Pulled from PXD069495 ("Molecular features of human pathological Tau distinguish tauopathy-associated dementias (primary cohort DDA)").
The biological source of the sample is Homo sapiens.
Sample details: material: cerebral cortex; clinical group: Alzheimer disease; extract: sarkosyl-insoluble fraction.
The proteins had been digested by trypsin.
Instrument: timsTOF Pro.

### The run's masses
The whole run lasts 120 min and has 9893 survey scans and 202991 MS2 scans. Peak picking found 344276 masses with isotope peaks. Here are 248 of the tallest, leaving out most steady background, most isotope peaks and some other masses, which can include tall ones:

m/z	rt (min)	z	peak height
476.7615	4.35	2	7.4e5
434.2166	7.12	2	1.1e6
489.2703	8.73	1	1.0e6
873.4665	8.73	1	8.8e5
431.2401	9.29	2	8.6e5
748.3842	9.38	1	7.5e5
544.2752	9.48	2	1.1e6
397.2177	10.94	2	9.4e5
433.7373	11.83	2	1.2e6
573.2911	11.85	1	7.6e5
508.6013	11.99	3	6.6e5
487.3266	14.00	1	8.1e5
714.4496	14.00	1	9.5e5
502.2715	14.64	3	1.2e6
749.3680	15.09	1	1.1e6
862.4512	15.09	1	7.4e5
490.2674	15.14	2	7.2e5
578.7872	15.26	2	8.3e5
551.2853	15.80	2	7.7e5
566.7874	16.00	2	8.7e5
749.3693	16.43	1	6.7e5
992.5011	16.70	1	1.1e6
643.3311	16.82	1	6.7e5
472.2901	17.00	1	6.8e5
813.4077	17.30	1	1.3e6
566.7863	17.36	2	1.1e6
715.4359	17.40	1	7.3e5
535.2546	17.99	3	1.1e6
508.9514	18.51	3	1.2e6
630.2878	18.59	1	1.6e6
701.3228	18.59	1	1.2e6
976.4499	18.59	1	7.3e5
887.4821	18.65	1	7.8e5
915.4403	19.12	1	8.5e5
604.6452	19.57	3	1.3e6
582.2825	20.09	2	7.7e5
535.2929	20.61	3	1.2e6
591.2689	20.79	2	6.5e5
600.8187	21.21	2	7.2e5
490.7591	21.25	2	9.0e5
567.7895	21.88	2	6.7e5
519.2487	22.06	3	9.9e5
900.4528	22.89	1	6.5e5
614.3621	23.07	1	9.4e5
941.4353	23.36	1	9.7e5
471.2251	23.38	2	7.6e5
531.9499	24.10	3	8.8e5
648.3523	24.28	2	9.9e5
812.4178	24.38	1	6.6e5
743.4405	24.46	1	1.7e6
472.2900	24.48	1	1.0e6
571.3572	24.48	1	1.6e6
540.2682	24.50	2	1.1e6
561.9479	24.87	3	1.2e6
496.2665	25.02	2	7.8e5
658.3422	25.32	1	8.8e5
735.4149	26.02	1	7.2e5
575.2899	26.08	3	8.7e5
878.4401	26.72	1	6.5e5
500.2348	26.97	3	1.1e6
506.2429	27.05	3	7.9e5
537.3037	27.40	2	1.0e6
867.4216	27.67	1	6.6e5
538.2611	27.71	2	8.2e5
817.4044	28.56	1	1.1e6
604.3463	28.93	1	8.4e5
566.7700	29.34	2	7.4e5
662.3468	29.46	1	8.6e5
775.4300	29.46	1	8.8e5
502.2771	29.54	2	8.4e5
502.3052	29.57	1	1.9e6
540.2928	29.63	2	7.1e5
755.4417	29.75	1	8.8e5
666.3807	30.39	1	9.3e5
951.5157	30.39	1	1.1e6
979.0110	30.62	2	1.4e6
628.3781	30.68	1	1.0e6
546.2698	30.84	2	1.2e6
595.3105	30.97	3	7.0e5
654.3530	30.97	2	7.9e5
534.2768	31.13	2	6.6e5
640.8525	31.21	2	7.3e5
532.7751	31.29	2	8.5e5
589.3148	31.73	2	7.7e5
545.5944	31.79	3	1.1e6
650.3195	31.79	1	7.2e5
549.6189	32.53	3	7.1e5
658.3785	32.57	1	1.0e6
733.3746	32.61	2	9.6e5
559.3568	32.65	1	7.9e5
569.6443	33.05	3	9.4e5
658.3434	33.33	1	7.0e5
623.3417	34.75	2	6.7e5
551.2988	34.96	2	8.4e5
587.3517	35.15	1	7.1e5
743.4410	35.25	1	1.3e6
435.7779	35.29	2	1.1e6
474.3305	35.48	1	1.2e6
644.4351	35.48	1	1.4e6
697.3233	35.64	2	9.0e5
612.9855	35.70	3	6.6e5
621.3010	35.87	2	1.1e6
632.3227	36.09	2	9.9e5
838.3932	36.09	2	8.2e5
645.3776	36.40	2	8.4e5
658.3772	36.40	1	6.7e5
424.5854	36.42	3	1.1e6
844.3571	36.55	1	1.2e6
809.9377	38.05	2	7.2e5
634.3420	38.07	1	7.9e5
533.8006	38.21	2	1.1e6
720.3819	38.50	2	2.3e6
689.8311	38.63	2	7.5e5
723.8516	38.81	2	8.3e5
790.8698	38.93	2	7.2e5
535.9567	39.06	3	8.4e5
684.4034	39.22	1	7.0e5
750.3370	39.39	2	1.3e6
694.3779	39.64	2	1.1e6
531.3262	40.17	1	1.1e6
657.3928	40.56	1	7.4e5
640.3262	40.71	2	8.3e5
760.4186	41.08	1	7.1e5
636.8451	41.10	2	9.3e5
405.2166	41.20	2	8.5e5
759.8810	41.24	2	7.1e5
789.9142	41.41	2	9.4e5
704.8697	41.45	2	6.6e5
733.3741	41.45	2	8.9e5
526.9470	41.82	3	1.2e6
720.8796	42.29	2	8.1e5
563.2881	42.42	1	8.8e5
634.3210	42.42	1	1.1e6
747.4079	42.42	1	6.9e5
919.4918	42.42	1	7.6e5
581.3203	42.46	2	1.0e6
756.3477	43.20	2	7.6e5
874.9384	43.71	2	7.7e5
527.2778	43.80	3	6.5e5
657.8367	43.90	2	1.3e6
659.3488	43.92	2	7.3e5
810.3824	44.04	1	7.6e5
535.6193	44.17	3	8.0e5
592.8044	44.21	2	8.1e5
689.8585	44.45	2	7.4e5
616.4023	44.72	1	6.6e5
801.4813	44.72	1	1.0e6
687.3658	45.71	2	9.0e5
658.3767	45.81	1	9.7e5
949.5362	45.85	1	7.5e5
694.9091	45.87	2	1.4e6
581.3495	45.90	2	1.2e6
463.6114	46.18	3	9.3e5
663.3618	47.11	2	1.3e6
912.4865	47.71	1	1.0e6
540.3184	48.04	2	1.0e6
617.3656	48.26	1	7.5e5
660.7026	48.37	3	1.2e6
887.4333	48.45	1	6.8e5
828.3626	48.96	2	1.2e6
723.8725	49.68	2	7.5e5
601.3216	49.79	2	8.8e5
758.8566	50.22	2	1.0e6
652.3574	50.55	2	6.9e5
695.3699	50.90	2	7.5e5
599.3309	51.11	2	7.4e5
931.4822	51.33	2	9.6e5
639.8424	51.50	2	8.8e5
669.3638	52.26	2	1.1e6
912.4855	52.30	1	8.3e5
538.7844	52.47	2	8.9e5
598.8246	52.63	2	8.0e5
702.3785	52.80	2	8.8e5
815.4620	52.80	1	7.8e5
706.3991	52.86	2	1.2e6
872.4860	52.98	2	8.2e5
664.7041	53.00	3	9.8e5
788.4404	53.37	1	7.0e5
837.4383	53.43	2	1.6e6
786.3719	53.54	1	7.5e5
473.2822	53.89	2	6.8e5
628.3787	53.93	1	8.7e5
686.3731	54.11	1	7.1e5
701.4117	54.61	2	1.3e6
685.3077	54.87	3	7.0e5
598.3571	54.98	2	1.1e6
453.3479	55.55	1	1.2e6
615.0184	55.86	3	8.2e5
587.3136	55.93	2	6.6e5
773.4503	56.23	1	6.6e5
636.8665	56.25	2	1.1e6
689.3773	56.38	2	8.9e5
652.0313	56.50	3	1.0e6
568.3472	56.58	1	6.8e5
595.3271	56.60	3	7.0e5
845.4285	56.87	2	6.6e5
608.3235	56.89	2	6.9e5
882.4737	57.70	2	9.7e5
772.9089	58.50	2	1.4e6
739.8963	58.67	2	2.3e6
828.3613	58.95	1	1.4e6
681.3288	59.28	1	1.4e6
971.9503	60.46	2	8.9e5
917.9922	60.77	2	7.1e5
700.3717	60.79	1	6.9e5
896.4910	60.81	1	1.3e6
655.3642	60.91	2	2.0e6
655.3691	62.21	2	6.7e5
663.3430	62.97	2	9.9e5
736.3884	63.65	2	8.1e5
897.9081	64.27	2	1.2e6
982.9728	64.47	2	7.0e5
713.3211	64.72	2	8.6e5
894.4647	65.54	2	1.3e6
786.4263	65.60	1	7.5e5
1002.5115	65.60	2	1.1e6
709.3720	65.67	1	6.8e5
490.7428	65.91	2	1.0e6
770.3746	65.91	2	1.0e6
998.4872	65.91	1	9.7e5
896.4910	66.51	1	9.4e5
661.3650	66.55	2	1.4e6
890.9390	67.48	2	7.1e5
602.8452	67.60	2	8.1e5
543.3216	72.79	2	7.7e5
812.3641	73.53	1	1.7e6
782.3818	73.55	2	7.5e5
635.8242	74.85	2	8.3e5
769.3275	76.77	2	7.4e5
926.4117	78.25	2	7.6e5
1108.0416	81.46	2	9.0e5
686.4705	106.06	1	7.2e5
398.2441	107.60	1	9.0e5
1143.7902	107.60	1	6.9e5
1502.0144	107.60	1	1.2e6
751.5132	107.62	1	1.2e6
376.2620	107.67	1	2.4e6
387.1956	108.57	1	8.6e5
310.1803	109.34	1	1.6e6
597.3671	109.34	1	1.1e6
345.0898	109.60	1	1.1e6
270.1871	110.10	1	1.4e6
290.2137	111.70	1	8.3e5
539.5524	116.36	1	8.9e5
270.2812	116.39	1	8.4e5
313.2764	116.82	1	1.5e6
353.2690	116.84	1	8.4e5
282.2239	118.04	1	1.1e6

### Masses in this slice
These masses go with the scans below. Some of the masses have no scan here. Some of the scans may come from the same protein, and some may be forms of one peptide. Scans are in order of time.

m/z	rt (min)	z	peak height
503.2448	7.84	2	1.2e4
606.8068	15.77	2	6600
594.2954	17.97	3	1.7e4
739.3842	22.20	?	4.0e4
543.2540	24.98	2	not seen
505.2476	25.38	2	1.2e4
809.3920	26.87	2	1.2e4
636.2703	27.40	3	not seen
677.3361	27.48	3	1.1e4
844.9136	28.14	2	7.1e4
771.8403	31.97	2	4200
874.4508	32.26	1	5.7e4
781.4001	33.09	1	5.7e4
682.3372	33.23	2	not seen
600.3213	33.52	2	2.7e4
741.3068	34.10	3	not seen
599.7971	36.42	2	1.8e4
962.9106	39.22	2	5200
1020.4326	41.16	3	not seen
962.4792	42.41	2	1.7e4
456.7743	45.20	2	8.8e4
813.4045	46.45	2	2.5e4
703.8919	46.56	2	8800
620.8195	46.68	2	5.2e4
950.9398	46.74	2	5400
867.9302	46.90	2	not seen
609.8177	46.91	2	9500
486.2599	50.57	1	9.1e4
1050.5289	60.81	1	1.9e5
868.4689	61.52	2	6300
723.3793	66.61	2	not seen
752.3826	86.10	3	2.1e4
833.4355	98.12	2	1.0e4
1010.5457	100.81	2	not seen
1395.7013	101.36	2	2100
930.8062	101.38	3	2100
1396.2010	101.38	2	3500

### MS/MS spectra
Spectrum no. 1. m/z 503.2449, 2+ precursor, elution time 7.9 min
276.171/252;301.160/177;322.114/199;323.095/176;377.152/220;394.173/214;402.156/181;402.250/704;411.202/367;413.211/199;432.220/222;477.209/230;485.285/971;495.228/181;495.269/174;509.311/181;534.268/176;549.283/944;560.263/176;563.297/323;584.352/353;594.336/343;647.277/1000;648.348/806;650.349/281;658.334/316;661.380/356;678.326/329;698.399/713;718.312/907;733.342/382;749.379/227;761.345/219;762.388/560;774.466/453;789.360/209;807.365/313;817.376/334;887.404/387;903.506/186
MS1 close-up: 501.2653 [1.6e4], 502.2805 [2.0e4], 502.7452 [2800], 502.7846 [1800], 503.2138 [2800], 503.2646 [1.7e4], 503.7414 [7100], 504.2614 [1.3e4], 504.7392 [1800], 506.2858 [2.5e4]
Shortlist: {"ENNVM(+15.99)NIR": "near certain"}
Fragment matches: y3 at 402.250 | y4-CH4SO at 485.285 | y4 at 549.283 | y5-CH4SO at 584.352 | y5 at 648.348 | y6-CH4SO at 698.399 | y6 at 762.388

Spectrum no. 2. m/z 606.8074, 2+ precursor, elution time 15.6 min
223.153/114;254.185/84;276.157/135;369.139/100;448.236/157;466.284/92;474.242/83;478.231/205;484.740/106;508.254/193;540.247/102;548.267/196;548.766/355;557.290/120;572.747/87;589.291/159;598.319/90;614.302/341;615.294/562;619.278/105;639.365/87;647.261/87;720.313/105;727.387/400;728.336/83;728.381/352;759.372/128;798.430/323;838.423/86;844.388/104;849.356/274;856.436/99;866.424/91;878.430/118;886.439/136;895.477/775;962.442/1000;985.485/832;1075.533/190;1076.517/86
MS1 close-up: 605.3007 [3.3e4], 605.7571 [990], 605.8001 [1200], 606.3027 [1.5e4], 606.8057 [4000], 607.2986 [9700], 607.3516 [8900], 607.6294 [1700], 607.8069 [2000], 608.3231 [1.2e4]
Shortlist: {"VQEQLHMAEK": "near certain"}
Fragment matches: y2 at 276.157 | y4 at 478.231 | int(EQLH) at 508.254 | y9-H2O++ at 548.267 | y9-NH3++ at 548.766 | b5 at 598.319 | y5 at 615.294 | y6 at 728.381 | y7-H2O at 838.423 | y7 at 856.436 | b7 at 866.424 | y8 at 985.485

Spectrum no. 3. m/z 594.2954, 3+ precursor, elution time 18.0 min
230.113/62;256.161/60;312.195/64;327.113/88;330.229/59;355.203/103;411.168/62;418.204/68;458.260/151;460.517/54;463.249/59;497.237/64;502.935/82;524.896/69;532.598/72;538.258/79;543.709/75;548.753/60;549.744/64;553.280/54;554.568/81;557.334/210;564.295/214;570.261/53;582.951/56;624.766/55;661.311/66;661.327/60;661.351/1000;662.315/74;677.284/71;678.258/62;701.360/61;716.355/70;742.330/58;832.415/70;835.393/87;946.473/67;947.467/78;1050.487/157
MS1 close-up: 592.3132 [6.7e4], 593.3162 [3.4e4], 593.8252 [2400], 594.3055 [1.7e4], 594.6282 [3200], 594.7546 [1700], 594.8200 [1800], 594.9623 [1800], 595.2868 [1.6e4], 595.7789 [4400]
Shortlist: {"TKEVVC(+71.04)TNC(+71.04)PTGTTGK": "near certain"}
Fragment matches: y8++ at 418.204 | b4 at 458.260 | y5 at 463.249 | b5 at 557.334 | y6 at 564.295 | y7 at 661.351 | y12++ at 662.315 | b7 at 832.415 | y8 at 835.393 | b8 at 946.473 | y10 at 1050.487

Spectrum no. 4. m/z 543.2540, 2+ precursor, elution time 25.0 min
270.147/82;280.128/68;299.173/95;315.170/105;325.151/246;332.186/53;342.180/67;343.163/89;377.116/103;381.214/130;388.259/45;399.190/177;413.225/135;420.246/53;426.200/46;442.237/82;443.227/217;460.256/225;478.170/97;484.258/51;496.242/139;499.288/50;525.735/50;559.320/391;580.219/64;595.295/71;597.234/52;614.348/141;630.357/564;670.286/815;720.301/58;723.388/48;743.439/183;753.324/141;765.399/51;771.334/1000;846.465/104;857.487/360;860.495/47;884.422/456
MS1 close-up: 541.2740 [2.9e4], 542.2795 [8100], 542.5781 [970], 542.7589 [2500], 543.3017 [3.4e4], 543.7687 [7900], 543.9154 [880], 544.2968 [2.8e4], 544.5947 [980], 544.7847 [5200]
Shortlist: {"SNITC(+71.04)DSFK": "near certain"}
Fragment matches: b3 at 315.170 | int(C(+71.04)DS) at 377.116 | y3 at 381.214 | b4-NH3 at 399.190 | y4 at 496.242 | y5 at 670.286 | y6-H2O at 753.324 | y6 at 771.334 | y7 at 884.422

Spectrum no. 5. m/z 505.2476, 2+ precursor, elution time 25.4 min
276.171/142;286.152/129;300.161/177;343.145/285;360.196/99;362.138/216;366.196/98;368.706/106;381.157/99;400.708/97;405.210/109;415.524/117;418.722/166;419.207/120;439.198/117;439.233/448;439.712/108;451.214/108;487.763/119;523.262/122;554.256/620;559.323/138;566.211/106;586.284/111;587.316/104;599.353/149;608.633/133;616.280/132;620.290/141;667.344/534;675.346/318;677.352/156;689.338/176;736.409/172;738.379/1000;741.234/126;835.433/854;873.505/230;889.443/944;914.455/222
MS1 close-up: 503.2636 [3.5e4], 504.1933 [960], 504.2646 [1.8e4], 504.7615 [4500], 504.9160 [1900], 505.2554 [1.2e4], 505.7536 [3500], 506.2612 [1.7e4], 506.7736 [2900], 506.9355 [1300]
Shortlist: {"C(+71.04)PAIDYTR": "near certain"}
Fragment matches: y2 at 276.171 | b3 at 343.145 | y3 at 439.233 | y4 at 554.256 | y5 at 667.344 | y6 at 738.379 | y7 at 835.433

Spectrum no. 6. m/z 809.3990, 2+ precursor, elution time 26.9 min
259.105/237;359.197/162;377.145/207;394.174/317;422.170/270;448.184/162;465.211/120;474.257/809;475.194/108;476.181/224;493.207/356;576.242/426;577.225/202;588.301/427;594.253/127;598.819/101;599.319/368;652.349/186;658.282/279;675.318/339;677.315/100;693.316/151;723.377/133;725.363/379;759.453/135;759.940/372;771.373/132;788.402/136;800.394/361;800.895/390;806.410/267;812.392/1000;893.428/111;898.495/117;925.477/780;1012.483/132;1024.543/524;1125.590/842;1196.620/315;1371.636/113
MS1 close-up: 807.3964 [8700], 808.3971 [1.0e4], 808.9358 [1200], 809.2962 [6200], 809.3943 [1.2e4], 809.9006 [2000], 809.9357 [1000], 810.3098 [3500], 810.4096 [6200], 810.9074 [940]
Shortlist: {"SGNYATVISHNPETK": "near certain"}
Fragment matches: b3 at 259.105 | y3-H2O at 359.197 | a4 at 394.174 | b4 at 422.170 | a5 at 465.211 | y4 at 474.257 | b5-H2O at 475.194 | b5-NH3 at 476.181 | b5 at 493.207 | b6-H2O at 576.242 | b6-NH3 at 577.225 | y5 at 588.301 | b6 at 594.253 | y11++ at 598.819 | b7-H2O at 675.318 | b13-NH3++ at 677.315 | b7 at 693.316 | y6 at 725.363 | b8-H2O at 788.402 | parent-H2O++ at 800.394 | parent-NH3++ at 800.895 | b8 at 806.410 | y7 at 812.392 | b9 at 893.428 | y8 at 925.477 | b10-H2O at 1012.483 | y9 at 1024.543 | y10 at 1125.590 | y11 at 1196.620

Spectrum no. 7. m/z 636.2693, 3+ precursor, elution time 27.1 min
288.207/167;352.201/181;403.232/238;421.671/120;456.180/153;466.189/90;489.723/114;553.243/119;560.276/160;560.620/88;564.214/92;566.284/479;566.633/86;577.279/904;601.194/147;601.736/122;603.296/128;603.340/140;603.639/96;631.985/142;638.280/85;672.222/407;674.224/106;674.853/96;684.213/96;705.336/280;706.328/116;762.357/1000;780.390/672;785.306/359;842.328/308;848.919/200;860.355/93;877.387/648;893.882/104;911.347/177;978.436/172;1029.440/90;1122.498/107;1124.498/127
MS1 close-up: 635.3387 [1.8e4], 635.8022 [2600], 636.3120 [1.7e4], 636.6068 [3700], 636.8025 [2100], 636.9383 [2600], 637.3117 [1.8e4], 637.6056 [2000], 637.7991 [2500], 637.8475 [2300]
Shortlist: {"C(+71.04)DC(+71.04)HALGSTN(+0.98)GQC(+71.04)DIR": "near certain"}
Fragment matches: y2 at 288.207 | y3 at 403.232 | b7++ at 421.671 | b8-H2O++ at 456.180 | y8++ at 489.723 | y10-NH3++ at 553.243 | b10-H2O++ at 564.214 | y4 at 577.279 | b4 at 601.194 | b11++ at 601.736 | b5 at 672.222 | y5 at 705.336 | y6 at 762.357 | b6 at 785.306 | b7 at 842.328 | y7-NH3 at 860.355 | y7 at 877.387 | b8-H2O at 911.347 | y8 at 978.436 | y10 at 1122.498

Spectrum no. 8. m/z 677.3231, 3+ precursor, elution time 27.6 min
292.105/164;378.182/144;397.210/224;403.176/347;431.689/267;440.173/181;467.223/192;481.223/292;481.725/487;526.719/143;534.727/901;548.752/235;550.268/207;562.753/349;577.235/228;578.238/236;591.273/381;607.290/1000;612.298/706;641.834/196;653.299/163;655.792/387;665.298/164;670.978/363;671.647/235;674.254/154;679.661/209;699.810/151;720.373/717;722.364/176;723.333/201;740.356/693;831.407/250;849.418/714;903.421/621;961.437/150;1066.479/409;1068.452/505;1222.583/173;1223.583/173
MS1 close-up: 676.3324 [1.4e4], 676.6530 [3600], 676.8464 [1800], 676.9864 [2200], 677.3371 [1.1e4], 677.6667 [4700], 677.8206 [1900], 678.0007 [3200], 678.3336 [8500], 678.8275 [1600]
Shortlist: {"TGVHHYSGNN(+0.98)IELGTAC(+71.04)GK": "toss-up", "TGVHHYSGN(+0.98)NIELGTAC(+71.04)GK": "toss-up"}
Same sequence; the site is what is uncertain.
Fragment matches under the best match: y3 at 378.182 | b10++ at 534.727 | y5 at 550.268 | b11++ at 591.273 | y6 at 607.290 | b12++ at 655.792 | parent-NH3+++ at 671.647 | y7 at 720.373 | y8-H2O at 831.407 | y8 at 849.418 | b10 at 1068.452

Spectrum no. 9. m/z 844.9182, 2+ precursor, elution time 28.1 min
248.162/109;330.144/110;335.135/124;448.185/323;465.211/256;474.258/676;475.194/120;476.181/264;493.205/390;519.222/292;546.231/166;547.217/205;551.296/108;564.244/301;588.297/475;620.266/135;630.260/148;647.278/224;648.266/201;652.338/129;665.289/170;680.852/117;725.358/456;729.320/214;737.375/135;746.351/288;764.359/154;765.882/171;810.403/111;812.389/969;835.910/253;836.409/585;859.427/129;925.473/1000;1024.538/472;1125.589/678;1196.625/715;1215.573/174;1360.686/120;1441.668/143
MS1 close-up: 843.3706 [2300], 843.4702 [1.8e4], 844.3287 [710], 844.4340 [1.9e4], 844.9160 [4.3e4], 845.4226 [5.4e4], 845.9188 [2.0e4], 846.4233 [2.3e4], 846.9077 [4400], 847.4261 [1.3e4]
Compared with scan 6, the neutral mass is about 71.04 Da heavier. Recurring here: that scan's y4, y5, y6, y7, y8, y9, y10 and y11. Shifted by that mass: scan 6's b3 to 330.144 (b4 here), b4 to 493.205 (b5 here), b5 to 564.244 (b6 here), b6 to 665.289 (b7 here), b7 to 764.359 (b8 here).
Shortlist: {"ASGNYATVISHNPETK": "near certain"}
Fragment matches: y2 at 248.162 | b4 at 330.144 | int(GNY) at 335.135 | a5 at 465.211 | y4 at 474.258 | b5-H2O at 475.194 | b5-NH3 at 476.181 | b5 at 493.205 | b6-H2O at 546.231 | b6-NH3 at 547.217 | b6 at 564.244 | y5 at 588.297 | b7-H2O at 647.278 | b7-NH3 at 648.266 | b7 at 665.289 | y6 at 725.358 | y13++ at 737.375 | b8-H2O at 746.351 | b8 at 764.359 | y14++ at 765.882 | y7 at 812.389 | parent-H2O++ at 835.910 | parent-NH3++ at 836.409 | b9-H2O at 859.427 | y8 at 925.473 | y9 at 1024.538 | y10 at 1125.589 | y11 at 1196.625 | b12 at 1215.573 | b14 at 1441.668

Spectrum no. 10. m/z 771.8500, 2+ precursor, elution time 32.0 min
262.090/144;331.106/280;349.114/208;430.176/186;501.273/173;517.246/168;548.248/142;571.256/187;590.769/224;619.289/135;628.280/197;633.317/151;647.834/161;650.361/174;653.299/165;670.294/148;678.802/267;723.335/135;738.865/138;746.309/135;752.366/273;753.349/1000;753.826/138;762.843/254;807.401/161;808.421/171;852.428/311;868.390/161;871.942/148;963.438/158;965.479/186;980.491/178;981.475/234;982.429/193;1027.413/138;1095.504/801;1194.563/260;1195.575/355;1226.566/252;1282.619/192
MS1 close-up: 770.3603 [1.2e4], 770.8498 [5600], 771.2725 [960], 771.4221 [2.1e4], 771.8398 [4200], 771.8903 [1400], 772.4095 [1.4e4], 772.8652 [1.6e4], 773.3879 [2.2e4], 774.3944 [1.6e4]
Shortlist: {"C(+71.04)SSVDQVNDSVYR": "near certain"}
Fragment matches: b2 at 262.090 | b3-H2O at 331.106 | b3 at 349.114 | b4-H2O at 430.176 | y9++ at 548.248 | y6 at 753.349 | parent-H2O++ at 762.843 | y7 at 852.428 | y8-NH3 at 963.438 | y8 at 980.491 | y9 at 1095.504 | y10 at 1194.563 | y10 isotope at 1195.575

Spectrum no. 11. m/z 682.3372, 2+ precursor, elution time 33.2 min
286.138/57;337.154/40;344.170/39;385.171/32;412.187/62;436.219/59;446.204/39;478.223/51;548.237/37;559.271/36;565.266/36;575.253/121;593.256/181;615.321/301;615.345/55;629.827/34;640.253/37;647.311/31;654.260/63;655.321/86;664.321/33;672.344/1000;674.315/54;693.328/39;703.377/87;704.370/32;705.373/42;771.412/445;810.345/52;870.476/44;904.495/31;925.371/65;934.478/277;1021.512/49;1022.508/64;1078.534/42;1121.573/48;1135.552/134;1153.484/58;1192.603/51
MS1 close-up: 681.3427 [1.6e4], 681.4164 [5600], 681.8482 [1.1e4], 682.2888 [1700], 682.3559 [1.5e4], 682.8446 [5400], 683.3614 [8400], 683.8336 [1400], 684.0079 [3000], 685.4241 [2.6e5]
Shortlist: {"DLGGSYVGPTQNR": "near certain"}
Fragment matches: b3 at 286.138 | b5-H2O at 412.187 | y11-H2O++ at 559.271 | a6 at 565.266 | b6-H2O at 575.253 | b6 at 593.256 | y5 at 615.321 | y6-NH3 at 655.321 | y6 at 672.344 | b7-H2O at 674.315 | y7 at 771.412 | y8 at 934.478 | y9 at 1021.512 | y10 at 1078.534 | y11 at 1135.552

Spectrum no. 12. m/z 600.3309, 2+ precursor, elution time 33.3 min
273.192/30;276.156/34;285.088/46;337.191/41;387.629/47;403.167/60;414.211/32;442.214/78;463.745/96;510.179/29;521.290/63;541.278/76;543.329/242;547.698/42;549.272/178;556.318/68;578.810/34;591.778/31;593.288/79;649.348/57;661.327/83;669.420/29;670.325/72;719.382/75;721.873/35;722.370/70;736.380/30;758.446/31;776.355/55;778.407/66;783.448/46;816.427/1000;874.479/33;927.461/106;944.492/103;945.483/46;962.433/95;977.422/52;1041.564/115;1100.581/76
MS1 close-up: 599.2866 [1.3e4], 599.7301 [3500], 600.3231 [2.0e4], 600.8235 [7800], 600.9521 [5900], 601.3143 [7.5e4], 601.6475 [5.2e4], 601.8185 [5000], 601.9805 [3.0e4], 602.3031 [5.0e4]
Shortlist: {"VGVQPAVC(+71.04)VEK": "near certain"}
Fragment matches: y2 at 276.156 | int(C(+71.04)VE) at 403.167 | int(PAVC(+71.04)) at 442.214 | y8-H2O++ at 463.745 | int(PAVC(+71.04)V) at 541.278 | y4 at 549.272 | int(PAVC(+71.04)VE) at 670.325 | y6 at 719.382 | y7 at 816.427 | y8-NH3 at 927.461 | y8 at 944.492 | y10 at 1100.581

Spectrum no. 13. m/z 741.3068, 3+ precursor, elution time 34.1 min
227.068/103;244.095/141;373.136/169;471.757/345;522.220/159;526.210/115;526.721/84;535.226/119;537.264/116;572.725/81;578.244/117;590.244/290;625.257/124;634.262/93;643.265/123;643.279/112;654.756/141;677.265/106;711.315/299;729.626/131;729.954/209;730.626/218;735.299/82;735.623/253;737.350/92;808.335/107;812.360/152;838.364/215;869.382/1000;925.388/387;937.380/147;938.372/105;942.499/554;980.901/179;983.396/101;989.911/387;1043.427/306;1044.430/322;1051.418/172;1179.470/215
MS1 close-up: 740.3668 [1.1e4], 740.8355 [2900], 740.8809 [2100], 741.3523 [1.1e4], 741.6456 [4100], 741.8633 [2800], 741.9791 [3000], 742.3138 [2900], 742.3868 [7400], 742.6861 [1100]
Shortlist: {"DQEC(+71.04)DKFNQC(+71.04)GTC(+71.04)NEFK": "near certain"}
Fragment matches: b2-NH3 at 227.068 | b2 at 244.095 | b3 at 373.136 | y8++ at 522.220 | b8++ at 526.210 | y4 at 537.264 | b9++ at 590.244 | y10-H2O++ at 634.262 | y10++ at 643.265 | b10++ at 677.265 | y5 at 711.315 | parent-H2O+++ at 735.299 | parent-NH3+++ at 735.623 | y6 at 812.360 | y13++ at 838.364 | y7 at 869.382 | y14++ at 925.388 | b7 at 937.380 | y15-H2O++ at 980.901 | y15++ at 989.911 | y8 at 1043.427 | y8 isotope at 1044.430 | b8 at 1051.418 | b9 at 1179.470

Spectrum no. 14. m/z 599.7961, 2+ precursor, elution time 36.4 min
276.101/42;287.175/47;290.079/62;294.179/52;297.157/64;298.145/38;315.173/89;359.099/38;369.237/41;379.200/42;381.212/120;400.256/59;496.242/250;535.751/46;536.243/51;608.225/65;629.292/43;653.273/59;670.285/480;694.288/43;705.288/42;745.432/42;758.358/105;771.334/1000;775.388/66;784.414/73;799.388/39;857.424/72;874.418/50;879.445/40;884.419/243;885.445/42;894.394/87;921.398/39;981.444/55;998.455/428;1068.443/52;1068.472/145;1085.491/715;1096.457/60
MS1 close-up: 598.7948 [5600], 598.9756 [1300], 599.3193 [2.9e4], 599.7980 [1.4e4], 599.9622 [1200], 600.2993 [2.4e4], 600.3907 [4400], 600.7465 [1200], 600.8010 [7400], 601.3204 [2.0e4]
Compared with scan 4, this peptide measures about 113.08 Da heavier. Shared peaks include that scan's y3, y4, y5, y6 and y7.
Shortlist: {"ISNITC(+71.04)DSFK": "near certain"}
Fragment matches: int(TC(+71.04)) at 276.101 | a3 at 287.175 | int(C(+71.04)D) at 290.079 | y2 at 294.179 | b3-H2O at 297.157 | y3 at 381.212 | y4 at 496.242 | y5 at 670.285 | y6 at 771.334 | y7 at 884.419 | y8-NH3 at 981.444 | y8 at 998.455 | y9-NH3 at 1068.472 | y9 at 1085.491

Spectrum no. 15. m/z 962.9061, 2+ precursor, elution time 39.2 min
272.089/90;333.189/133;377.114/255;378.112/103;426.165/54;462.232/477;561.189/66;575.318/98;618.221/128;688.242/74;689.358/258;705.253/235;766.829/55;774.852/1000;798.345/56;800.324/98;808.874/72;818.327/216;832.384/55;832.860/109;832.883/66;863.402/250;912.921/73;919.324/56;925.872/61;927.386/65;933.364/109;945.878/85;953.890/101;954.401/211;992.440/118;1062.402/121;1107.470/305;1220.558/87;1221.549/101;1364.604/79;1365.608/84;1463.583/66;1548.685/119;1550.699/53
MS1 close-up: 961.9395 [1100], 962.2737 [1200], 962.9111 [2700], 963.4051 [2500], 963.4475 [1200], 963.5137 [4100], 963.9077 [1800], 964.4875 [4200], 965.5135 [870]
Shortlist: {"SC(+71.04)DPSGSIDEC(+71.04)NIETGR": "near certain"}
Fragment matches: y3 at 333.189 | b3 at 377.114 | y4 at 462.232 | b5 at 561.189 | y5 at 575.318 | b6 at 618.221 | y6 at 689.358 | b7 at 705.253 | y14++ at 774.852 | b8-H2O at 800.324 | b8 at 818.327 | y7 at 863.402 | b9 at 933.364 | parent-H2O++ at 953.890 | parent-NH3++ at 954.401 | y8 at 992.440 | b10 at 1062.402 | y9 at 1107.470 | y10 at 1220.558 | y12 at 1364.604 | y12 isotope at 1365.608 | b13 at 1463.583 | y14 at 1548.685

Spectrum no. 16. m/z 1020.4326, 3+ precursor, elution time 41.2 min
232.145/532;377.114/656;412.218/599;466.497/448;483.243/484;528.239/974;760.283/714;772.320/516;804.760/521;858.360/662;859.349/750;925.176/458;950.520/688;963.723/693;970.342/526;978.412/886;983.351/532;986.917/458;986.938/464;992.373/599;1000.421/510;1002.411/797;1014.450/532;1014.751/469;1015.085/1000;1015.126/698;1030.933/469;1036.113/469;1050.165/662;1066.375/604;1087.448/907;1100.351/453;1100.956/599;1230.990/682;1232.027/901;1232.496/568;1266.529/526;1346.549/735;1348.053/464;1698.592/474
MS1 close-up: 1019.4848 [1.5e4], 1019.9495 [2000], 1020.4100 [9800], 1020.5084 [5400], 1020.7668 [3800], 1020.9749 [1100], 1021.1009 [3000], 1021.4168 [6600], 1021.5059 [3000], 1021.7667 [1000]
Shortlist: {"LGNNEAC(+71.04)SSC(+71.04)HC(+71.04)SPVGSLSTQC(+71.04)DSYGR": "very likely"}
Fragment matches: y2 at 232.145 | int(C(+71.04)DS) at 377.114 | b5 at 528.239 | b13++ at 760.283 | b15++ at 858.360 | y25+++ at 963.723 | b18-NH3++ at 978.412 | b18++ at 986.917 | y8 at 1000.421 | parent-NH3+++ at 1014.751 | parent-NH3+++ isotope at 1015.085 | y9 at 1087.448 | y21++ at 1230.990 | b22++ at 1232.027 | y22++ at 1266.529

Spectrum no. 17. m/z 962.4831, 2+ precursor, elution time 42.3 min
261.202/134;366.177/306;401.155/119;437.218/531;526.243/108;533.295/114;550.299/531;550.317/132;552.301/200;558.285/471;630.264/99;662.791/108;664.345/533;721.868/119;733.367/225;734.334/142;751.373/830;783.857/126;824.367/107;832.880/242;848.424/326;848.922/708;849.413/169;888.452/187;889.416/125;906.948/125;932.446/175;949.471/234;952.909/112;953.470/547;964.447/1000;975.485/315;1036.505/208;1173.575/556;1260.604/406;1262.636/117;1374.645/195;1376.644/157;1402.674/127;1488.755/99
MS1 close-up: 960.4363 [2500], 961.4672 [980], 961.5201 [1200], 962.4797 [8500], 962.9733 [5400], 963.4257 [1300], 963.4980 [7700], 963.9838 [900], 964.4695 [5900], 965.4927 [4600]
Shortlist: {"LDHALNSPTSPC(+71.04)EEVIK": "near certain"}
Fragment matches: b3 at 366.177 | b4 at 437.218 | b5 at 550.299 | b11-H2O++ at 558.285 | b6 at 664.345 | b7-H2O at 733.367 | b7-NH3 at 734.334 | b7 at 751.373 | b15-NH3++ at 824.367 | b15++ at 832.880 | b8 at 848.424 | y7 at 888.452 | b16++ at 889.416 | b9-NH3 at 932.446 | b9 at 949.471 | parent-H2O++ at 953.470 | y8 at 975.485 | b10 at 1036.505 | y10 at 1173.575 | y11 at 1260.604 | y12 at 1374.645

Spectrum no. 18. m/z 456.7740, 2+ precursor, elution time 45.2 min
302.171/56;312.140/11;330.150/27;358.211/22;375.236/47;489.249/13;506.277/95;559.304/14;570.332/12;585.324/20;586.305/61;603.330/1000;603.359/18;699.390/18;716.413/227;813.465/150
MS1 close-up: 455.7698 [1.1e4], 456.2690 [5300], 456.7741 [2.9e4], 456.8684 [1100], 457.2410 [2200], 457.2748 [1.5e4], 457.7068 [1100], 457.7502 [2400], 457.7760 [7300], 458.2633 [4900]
Shortlist: {"VPLPMTVR": "near certain"}
Fragment matches: y5++ at 302.171 | int(PMT-H2O) at 312.140 | int(PMT) at 330.150 | y3-NH3 at 358.211 | y3 at 375.236 | y4-NH3 at 489.249 | y4 at 506.277 | y5-H2O at 585.324 | y5-NH3 at 586.305 | y5 at 603.330 | y6-NH3 at 699.390 | y6 at 716.413 | y7 at 813.465

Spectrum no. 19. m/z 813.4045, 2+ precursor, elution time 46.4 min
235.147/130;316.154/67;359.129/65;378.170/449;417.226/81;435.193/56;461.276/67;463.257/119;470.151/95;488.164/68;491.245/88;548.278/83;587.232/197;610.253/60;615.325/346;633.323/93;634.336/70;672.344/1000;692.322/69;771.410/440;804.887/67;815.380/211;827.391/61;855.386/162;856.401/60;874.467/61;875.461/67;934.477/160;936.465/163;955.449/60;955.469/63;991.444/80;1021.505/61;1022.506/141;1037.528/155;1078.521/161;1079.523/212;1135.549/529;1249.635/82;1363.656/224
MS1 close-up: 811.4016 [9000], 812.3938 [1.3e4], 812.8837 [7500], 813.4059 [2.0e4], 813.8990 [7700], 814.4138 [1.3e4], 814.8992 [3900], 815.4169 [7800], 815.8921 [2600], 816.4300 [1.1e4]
Against scan 11, this peptide measures about 262.13 Da heavier. The peaks in common include scan 11's y5, y6, y7, y8, y9, y10 and y11. Shifted by that mass: that scan's b3 to 548.278 (b5 here), b6 to 855.386 (b8 here).
Shortlist: {"YVDLGGSYVGPTQNR": "near certain"}
Fragment matches: a2 at 235.147 | b3 at 378.170 | y3 at 417.226 | a4 at 463.257 | b4 at 491.245 | b5 at 548.278 | y5 at 615.325 | y6 at 672.344 | b7 at 692.322 | y7 at 771.410 | parent-NH3++ at 804.887 | a8 at 827.391 | b8 at 855.386 | y8 at 934.477 | y9 at 1021.505 | y10 at 1078.521 | y10 isotope at 1079.523 | y11 at 1135.549 | y13 at 1363.656

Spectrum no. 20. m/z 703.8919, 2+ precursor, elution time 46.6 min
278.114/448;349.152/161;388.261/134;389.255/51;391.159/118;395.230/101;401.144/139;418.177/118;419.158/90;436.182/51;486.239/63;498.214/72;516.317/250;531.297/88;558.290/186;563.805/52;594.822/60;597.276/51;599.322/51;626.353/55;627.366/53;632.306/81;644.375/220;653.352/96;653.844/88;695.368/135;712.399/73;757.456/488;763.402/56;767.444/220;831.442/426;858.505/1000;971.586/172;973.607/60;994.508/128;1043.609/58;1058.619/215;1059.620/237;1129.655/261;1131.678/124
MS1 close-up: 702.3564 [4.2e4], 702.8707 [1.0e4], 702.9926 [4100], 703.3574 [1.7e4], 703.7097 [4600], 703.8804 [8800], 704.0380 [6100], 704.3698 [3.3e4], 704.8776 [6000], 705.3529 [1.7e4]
Shortlist: {"YNASITLQQQLK": "near certain"}
Fragment matches: b2 at 278.114 | b3 at 349.152 | y3 at 388.261 | b4-H2O at 418.177 | b4-NH3 at 419.158 | b4 at 436.182 | y4 at 516.317 | b6-H2O at 632.306 | y5 at 644.375 | parent-NH3++ at 695.368 | y6 at 757.456 | b7 at 763.402 | y7 at 858.505 | y8 at 971.586 | y9 at 1058.619 | y9 isotope at 1059.620 | y10 at 1129.655

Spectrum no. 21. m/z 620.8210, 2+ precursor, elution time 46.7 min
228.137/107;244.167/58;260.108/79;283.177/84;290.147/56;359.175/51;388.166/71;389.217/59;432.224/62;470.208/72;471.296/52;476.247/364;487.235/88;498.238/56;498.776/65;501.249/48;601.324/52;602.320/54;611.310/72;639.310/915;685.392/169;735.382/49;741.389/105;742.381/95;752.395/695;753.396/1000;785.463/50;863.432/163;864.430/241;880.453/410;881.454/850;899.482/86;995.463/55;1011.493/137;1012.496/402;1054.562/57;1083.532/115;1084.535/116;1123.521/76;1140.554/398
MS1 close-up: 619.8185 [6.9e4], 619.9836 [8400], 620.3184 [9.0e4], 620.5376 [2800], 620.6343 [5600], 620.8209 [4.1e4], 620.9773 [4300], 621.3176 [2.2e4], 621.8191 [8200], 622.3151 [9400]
Shortlist: not identified

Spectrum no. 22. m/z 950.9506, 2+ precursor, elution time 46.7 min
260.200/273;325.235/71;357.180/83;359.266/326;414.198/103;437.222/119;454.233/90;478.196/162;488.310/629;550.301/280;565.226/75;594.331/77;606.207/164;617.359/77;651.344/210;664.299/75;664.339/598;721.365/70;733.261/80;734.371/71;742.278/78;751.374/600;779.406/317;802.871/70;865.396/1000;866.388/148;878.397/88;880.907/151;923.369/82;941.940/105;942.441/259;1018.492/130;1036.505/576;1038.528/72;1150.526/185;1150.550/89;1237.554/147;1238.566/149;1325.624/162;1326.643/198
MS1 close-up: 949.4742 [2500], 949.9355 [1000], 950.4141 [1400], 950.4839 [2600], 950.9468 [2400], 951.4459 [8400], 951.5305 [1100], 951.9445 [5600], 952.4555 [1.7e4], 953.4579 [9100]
Against scan 17, the neutral mass is about 23.07 Da lighter. The peaks in common include scan 17's b4, b5, b6, b7 and b10. Moved by the same mass: that scan's y7 to 865.396, y10 to 1150.526, y11 to 1237.554.
Shortlist: {"LDHALNSPTSPC(+47.98)EEVIK": "very likely"}
Fragment matches: y2 at 260.200 | y3 at 359.266 | b4 at 437.222 | y4 at 488.310 | b5 at 550.301 | int(PC(+47.98)EEV) at 606.207 | y5 at 617.359 | b6 at 664.339 | b7 at 751.374 | y7 at 865.396 | parent-H2O++ at 941.940 | parent-NH3++ at 942.441 | b10-H2O at 1018.492 | b10 at 1036.505 | y10 at 1150.526 | y11 at 1237.554 | y11 isotope at 1238.566

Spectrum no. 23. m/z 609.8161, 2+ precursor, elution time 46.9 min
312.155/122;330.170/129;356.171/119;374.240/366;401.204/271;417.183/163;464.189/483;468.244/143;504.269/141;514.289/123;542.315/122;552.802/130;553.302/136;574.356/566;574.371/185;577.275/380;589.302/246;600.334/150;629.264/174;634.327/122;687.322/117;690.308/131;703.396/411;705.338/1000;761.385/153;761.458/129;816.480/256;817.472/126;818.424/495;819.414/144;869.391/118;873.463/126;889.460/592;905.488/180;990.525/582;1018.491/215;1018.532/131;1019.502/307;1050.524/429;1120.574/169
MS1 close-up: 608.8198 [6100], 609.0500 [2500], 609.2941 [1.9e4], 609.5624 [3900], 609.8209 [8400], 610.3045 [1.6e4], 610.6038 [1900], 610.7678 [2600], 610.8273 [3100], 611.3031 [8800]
Shortlist: {"SLEAIQLC(+71.04)DR": "near certain"}
Fragment matches: b3-H2O at 312.155 | b3 at 330.170 | b4 at 401.204 | y3 at 464.189 | b5 at 514.289 | y4 at 577.275 | y5-H2O at 687.322 | y5 at 705.338 | y6 at 818.424 | y7 at 889.460 | y8 at 1018.491

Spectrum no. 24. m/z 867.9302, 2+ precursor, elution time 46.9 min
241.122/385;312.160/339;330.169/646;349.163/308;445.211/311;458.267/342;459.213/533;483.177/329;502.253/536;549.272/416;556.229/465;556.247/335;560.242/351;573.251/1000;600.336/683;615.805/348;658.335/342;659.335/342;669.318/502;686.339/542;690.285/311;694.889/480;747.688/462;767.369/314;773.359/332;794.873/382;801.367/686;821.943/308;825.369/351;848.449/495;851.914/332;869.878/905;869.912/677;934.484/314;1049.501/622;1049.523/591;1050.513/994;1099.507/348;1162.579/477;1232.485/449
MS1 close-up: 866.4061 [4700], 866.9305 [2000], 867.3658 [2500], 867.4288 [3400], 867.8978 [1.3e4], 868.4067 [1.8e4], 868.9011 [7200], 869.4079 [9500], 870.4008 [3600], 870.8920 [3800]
Shortlist: unidentified

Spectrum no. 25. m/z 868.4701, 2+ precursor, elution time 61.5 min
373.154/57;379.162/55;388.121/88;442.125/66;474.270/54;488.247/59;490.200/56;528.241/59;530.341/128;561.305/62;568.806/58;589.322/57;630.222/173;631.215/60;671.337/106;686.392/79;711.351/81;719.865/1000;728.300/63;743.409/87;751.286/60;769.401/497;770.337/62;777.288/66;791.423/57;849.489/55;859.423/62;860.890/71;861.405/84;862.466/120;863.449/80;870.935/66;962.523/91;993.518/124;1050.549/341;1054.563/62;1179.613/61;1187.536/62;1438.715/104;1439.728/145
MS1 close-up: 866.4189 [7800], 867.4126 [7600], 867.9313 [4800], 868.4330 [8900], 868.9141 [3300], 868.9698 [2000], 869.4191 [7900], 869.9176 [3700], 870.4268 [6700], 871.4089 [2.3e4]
Shortlist: {"VVVPYQGPSSDYVVVK": "very likely"}
Fragment matches: int(VPYQ) at 488.247 | y12++ at 671.337 | b6 at 686.392 | y13-NH3++ at 711.351 | y13++ at 719.865 | b7 at 743.409 | y14++ at 769.401 | y7-H2O at 791.423 | y9 at 993.518 | y10 at 1050.549 | y13 at 1438.715 | y13 isotope at 1439.728

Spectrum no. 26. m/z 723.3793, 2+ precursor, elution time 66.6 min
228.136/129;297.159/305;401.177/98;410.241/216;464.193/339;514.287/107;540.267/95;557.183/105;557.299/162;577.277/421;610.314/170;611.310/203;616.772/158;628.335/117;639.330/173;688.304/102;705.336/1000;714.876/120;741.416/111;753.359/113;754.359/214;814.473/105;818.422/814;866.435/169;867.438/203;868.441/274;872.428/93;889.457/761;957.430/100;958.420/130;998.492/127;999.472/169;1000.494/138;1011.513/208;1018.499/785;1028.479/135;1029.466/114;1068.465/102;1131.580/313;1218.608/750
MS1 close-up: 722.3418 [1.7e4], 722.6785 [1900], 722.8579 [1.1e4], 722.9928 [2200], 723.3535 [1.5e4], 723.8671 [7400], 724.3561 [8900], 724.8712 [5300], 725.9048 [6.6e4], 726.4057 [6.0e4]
Relative to scan 23, the neutral mass is about 227.13 Da heavier. The peaks in common include that scan's y3, y4, y5, y6, y7 and y8. Shifted by that mass: scan 23's b3 to 557.299 (b5 here), b4 to 628.335 (b6 here), b5 to 741.416 (b7 here).
Shortlist: {"NLSLEAIQLC(+71.04)DR": "near certain"}
Fragment matches: b2 at 228.136 | b3-H2O at 297.159 | b4-H2O at 410.241 | y3 at 464.193 | b5-NH3 at 540.267 | b5 at 557.299 | y4 at 577.277 | b6-H2O at 610.314 | b6-NH3 at 611.310 | b6 at 628.335 | y5-NH3 at 688.304 | y5 at 705.336 | b7 at 741.416 | y6 at 818.422 | y7-NH3 at 872.428 | y7 at 889.457 | y8-H2O at 1000.494 | y8 at 1018.499 | y9 at 1131.580 | y10 at 1218.608

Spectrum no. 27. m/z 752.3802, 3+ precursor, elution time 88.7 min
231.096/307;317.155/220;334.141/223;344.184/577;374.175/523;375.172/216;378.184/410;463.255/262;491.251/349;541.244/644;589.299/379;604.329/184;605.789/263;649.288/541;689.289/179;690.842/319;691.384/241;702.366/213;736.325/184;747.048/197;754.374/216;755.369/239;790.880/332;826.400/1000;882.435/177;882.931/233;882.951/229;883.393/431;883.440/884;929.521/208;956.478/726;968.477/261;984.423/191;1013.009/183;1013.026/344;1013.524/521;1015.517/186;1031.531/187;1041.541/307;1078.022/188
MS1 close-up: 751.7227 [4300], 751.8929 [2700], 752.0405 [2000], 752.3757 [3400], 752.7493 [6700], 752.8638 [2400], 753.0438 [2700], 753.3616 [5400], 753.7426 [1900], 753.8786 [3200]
Shortlist: {"TELFIAAEGIHTGQFVYC(+71.04)GK": "near certain"}
Fragment matches: b2 at 231.096 | b3 at 344.184 | y3 at 378.184 | a4 at 463.255 | b4 at 491.251 | y4 at 541.244 | b5 at 604.329 | y10++ at 605.789 | y12++ at 690.842 | y13++ at 755.369 | y14++ at 790.880 | y15++ at 826.400 | y16++ at 882.931 | y17++ at 956.478 | y18++ at 1013.009

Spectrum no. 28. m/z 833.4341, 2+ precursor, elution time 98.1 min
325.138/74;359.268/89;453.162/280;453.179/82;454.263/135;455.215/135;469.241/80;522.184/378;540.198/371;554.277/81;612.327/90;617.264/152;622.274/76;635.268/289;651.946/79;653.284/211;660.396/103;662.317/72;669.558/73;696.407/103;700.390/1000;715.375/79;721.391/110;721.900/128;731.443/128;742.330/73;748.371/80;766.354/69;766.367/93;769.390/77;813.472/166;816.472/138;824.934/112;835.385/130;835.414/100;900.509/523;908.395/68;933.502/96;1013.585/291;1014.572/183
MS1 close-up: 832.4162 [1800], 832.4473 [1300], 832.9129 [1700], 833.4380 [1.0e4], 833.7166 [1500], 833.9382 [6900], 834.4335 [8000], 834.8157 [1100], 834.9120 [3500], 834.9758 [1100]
Shortlist: {"(-17.03)-QPEDSLLSLPEDIVK": "near certain"}
Fragment matches: y3 at 359.268 | b4 at 453.162 | int(LPED) at 455.215 | b5-H2O at 522.184 | b5 at 540.198 | b6-H2O at 635.268 | b6 at 653.284 | y6 at 700.390 | b7 at 766.367 | y7 at 813.472 | parent-NH3++ at 824.934 | b8-H2O at 835.385 | y8 at 900.509 | y9 at 1013.585

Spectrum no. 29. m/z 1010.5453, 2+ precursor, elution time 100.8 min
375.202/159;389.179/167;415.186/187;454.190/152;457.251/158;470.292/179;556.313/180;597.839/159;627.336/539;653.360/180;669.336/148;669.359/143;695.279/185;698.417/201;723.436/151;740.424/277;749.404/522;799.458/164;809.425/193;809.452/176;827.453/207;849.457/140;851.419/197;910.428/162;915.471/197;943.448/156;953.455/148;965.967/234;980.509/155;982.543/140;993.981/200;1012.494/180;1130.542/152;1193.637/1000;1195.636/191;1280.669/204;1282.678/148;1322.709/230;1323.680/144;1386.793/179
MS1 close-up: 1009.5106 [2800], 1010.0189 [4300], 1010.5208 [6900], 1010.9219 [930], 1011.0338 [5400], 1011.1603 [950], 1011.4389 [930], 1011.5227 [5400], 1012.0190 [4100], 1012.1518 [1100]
Shortlist: {"DLVGLELSPALYPMLFNK": "toss-up"}
Fragment matches: int(LFN) at 375.202 | b6 at 627.336 | b7 at 740.424 | y6 at 749.404 | a8 at 799.458 | b8-H2O at 809.452 | b8 at 827.453 | y10 at 1193.637 | y11 at 1280.669

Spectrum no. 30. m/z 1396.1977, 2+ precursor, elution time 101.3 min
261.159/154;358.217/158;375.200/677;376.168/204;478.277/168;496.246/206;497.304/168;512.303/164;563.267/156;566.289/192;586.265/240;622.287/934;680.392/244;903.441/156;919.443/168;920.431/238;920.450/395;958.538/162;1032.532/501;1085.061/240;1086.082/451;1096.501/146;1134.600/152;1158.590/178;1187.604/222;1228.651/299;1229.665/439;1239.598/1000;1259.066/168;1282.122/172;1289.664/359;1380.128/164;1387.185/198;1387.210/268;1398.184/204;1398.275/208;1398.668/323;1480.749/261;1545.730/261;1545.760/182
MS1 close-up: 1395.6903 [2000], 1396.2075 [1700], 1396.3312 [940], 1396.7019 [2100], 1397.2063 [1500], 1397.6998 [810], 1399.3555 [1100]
Shortlist: no reliable match

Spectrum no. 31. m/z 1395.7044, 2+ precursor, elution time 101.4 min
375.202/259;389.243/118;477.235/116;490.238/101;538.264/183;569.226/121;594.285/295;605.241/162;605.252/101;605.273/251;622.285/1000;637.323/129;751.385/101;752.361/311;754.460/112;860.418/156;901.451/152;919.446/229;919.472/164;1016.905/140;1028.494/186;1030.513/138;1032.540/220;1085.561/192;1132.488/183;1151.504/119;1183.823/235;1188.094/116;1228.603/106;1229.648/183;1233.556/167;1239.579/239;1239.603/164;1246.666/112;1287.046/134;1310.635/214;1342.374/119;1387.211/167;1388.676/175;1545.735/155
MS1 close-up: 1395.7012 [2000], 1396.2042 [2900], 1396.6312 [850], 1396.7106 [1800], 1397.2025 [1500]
Shortlist: {"SQTTGFPSLITIFSAPNYLDVYNNK": "very likely"}
Fragment matches: y3 at 375.202 | y4 at 538.264 | b6-NH3 at 605.252 | b6 at 622.285 | y5 at 637.323 | y6 at 752.361 | b9-H2O at 901.451 | b9 at 919.446 | y8 at 1028.494 | b10 at 1032.540 | b12-NH3 at 1229.648 | y10 at 1239.603 | b12 at 1246.666 | y11 at 1310.635 | parent-NH3++ at 1387.211

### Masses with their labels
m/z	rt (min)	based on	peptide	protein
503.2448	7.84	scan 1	ENNVM(+15.99)NIR	PPP3CA (or a close relative)
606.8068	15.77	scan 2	VQEQLHMAEK	LZTFL1
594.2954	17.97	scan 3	TKEVVC(+71.04)TNC(+71.04)PTGTTGK	LAMC1
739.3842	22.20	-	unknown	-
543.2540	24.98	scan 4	SNITC(+71.04)DSFK	PHYHIPL
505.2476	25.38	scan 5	C(+71.04)PAIDYTR	MOB4
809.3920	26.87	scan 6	SGNYATVISHNPETK	RPL8
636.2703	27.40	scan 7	C(+71.04)DC(+71.04)HALGSTN(+0.98)GQC(+71.04)DIR	LAMC1
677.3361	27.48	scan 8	TGVHHYSGNN(+0.98)IELGTAC(+71.04)GK (site uncertain)	RPL30
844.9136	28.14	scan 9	ASGNYATVISHNPETK	RPL8
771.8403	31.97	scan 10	C(+71.04)SSVDQVNDSVYR	FAM171A1
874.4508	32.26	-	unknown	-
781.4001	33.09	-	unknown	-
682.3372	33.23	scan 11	DLGGSYVGPTQNR	MAOB
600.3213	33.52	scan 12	VGVQPAVC(+71.04)VEK	MAP7D2
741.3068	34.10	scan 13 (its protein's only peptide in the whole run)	DQEC(+71.04)DKFNQC(+71.04)GTC(+71.04)NEFK	CTSZ (rests on one peptide)
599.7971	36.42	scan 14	ISNITC(+71.04)DSFK	PHYHIPL
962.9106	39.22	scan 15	SC(+71.04)DPSGSIDEC(+71.04)NIETGR	LAMC1
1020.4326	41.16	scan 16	LGNNEAC(+71.04)SSC(+71.04)HC(+71.04)SPVGSLSTQC(+71.04)DSYGR	LAMC1
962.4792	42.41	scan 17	LDHALNSPTSPC(+71.04)EEVIK	PHYHIPL
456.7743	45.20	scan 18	VPLPMTVR	PHYHIPL (or a close relative)
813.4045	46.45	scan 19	YVDLGGSYVGPTQNR	MAOB
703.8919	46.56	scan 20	YNASITLQQQLK	TOP1
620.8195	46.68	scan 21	unknown	-
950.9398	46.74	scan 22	LDHALNSPTSPC(+47.98)EEVIK	PHYHIPL
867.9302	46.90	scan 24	unknown	-
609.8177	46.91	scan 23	SLEAIQLC(+71.04)DR	PHYHIPL
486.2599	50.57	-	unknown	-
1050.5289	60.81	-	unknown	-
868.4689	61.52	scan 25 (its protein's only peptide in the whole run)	VVVPYQGPSSDYVVVK	SORL1 (rests on one peptide)
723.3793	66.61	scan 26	NLSLEAIQLC(+71.04)DR	PHYHIPL
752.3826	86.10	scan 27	TELFIAAEGIHTGQFVYC(+71.04)GK	RPL8
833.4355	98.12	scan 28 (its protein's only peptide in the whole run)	(-17.03)-QPEDSLLSLPEDIVK	ADCY8 (rests on one peptide)
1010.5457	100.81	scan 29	DLVGLELSPALYPMLFNK (uncertain)	NF1, if the peptide is right
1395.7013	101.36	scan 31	SQTTGFPSLITIFSAPNYLDVYNNK	PPP3CA (or a close relative)
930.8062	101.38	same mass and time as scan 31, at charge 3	SQTTGFPSLITIFSAPNYLDVYNNK	PPP3CA (or a close relative)
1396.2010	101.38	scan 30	unknown	-

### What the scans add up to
- Scans 1 and 31: 2 peptides of Protein phosphatase 3 catalytic subunit alpha (PPP3CA, Q08209). These scans cover residues 294-318 and 325-332 of its 521 residues. Each could also come from a close relative.
- Scans 3, 7, 15 and 16: 4 peptides of Laminin subunit gamma-1 (LAMC1, P11047). These scans cover residues 389-415, 446-462, 787-802 and 935-950 of its 1609 residues.
- Scans 4, 14, 17, 18, 22, 23 and 26: 6 peptides of Phytanoyl-CoA hydroxylase-interacting protein-like (PHYHIPL, Q96FC7). These scans cover residues 6-34, 58-67 and 112-119 of its 376 residues. 1 of the peptides could also come from a close relative.
- Scans 6, 9 and 27: 3 peptides of Large ribosomal subunit protein uL2 (RPL8, P62917). These scans cover residues 73-92 and 129-144 of its 257 residues.
- Scans 11 and 19: 2 peptides of Amine oxidase [flavin-containing] B (MAOB, P27338). These scans cover residues 53-67 of its 520 residues.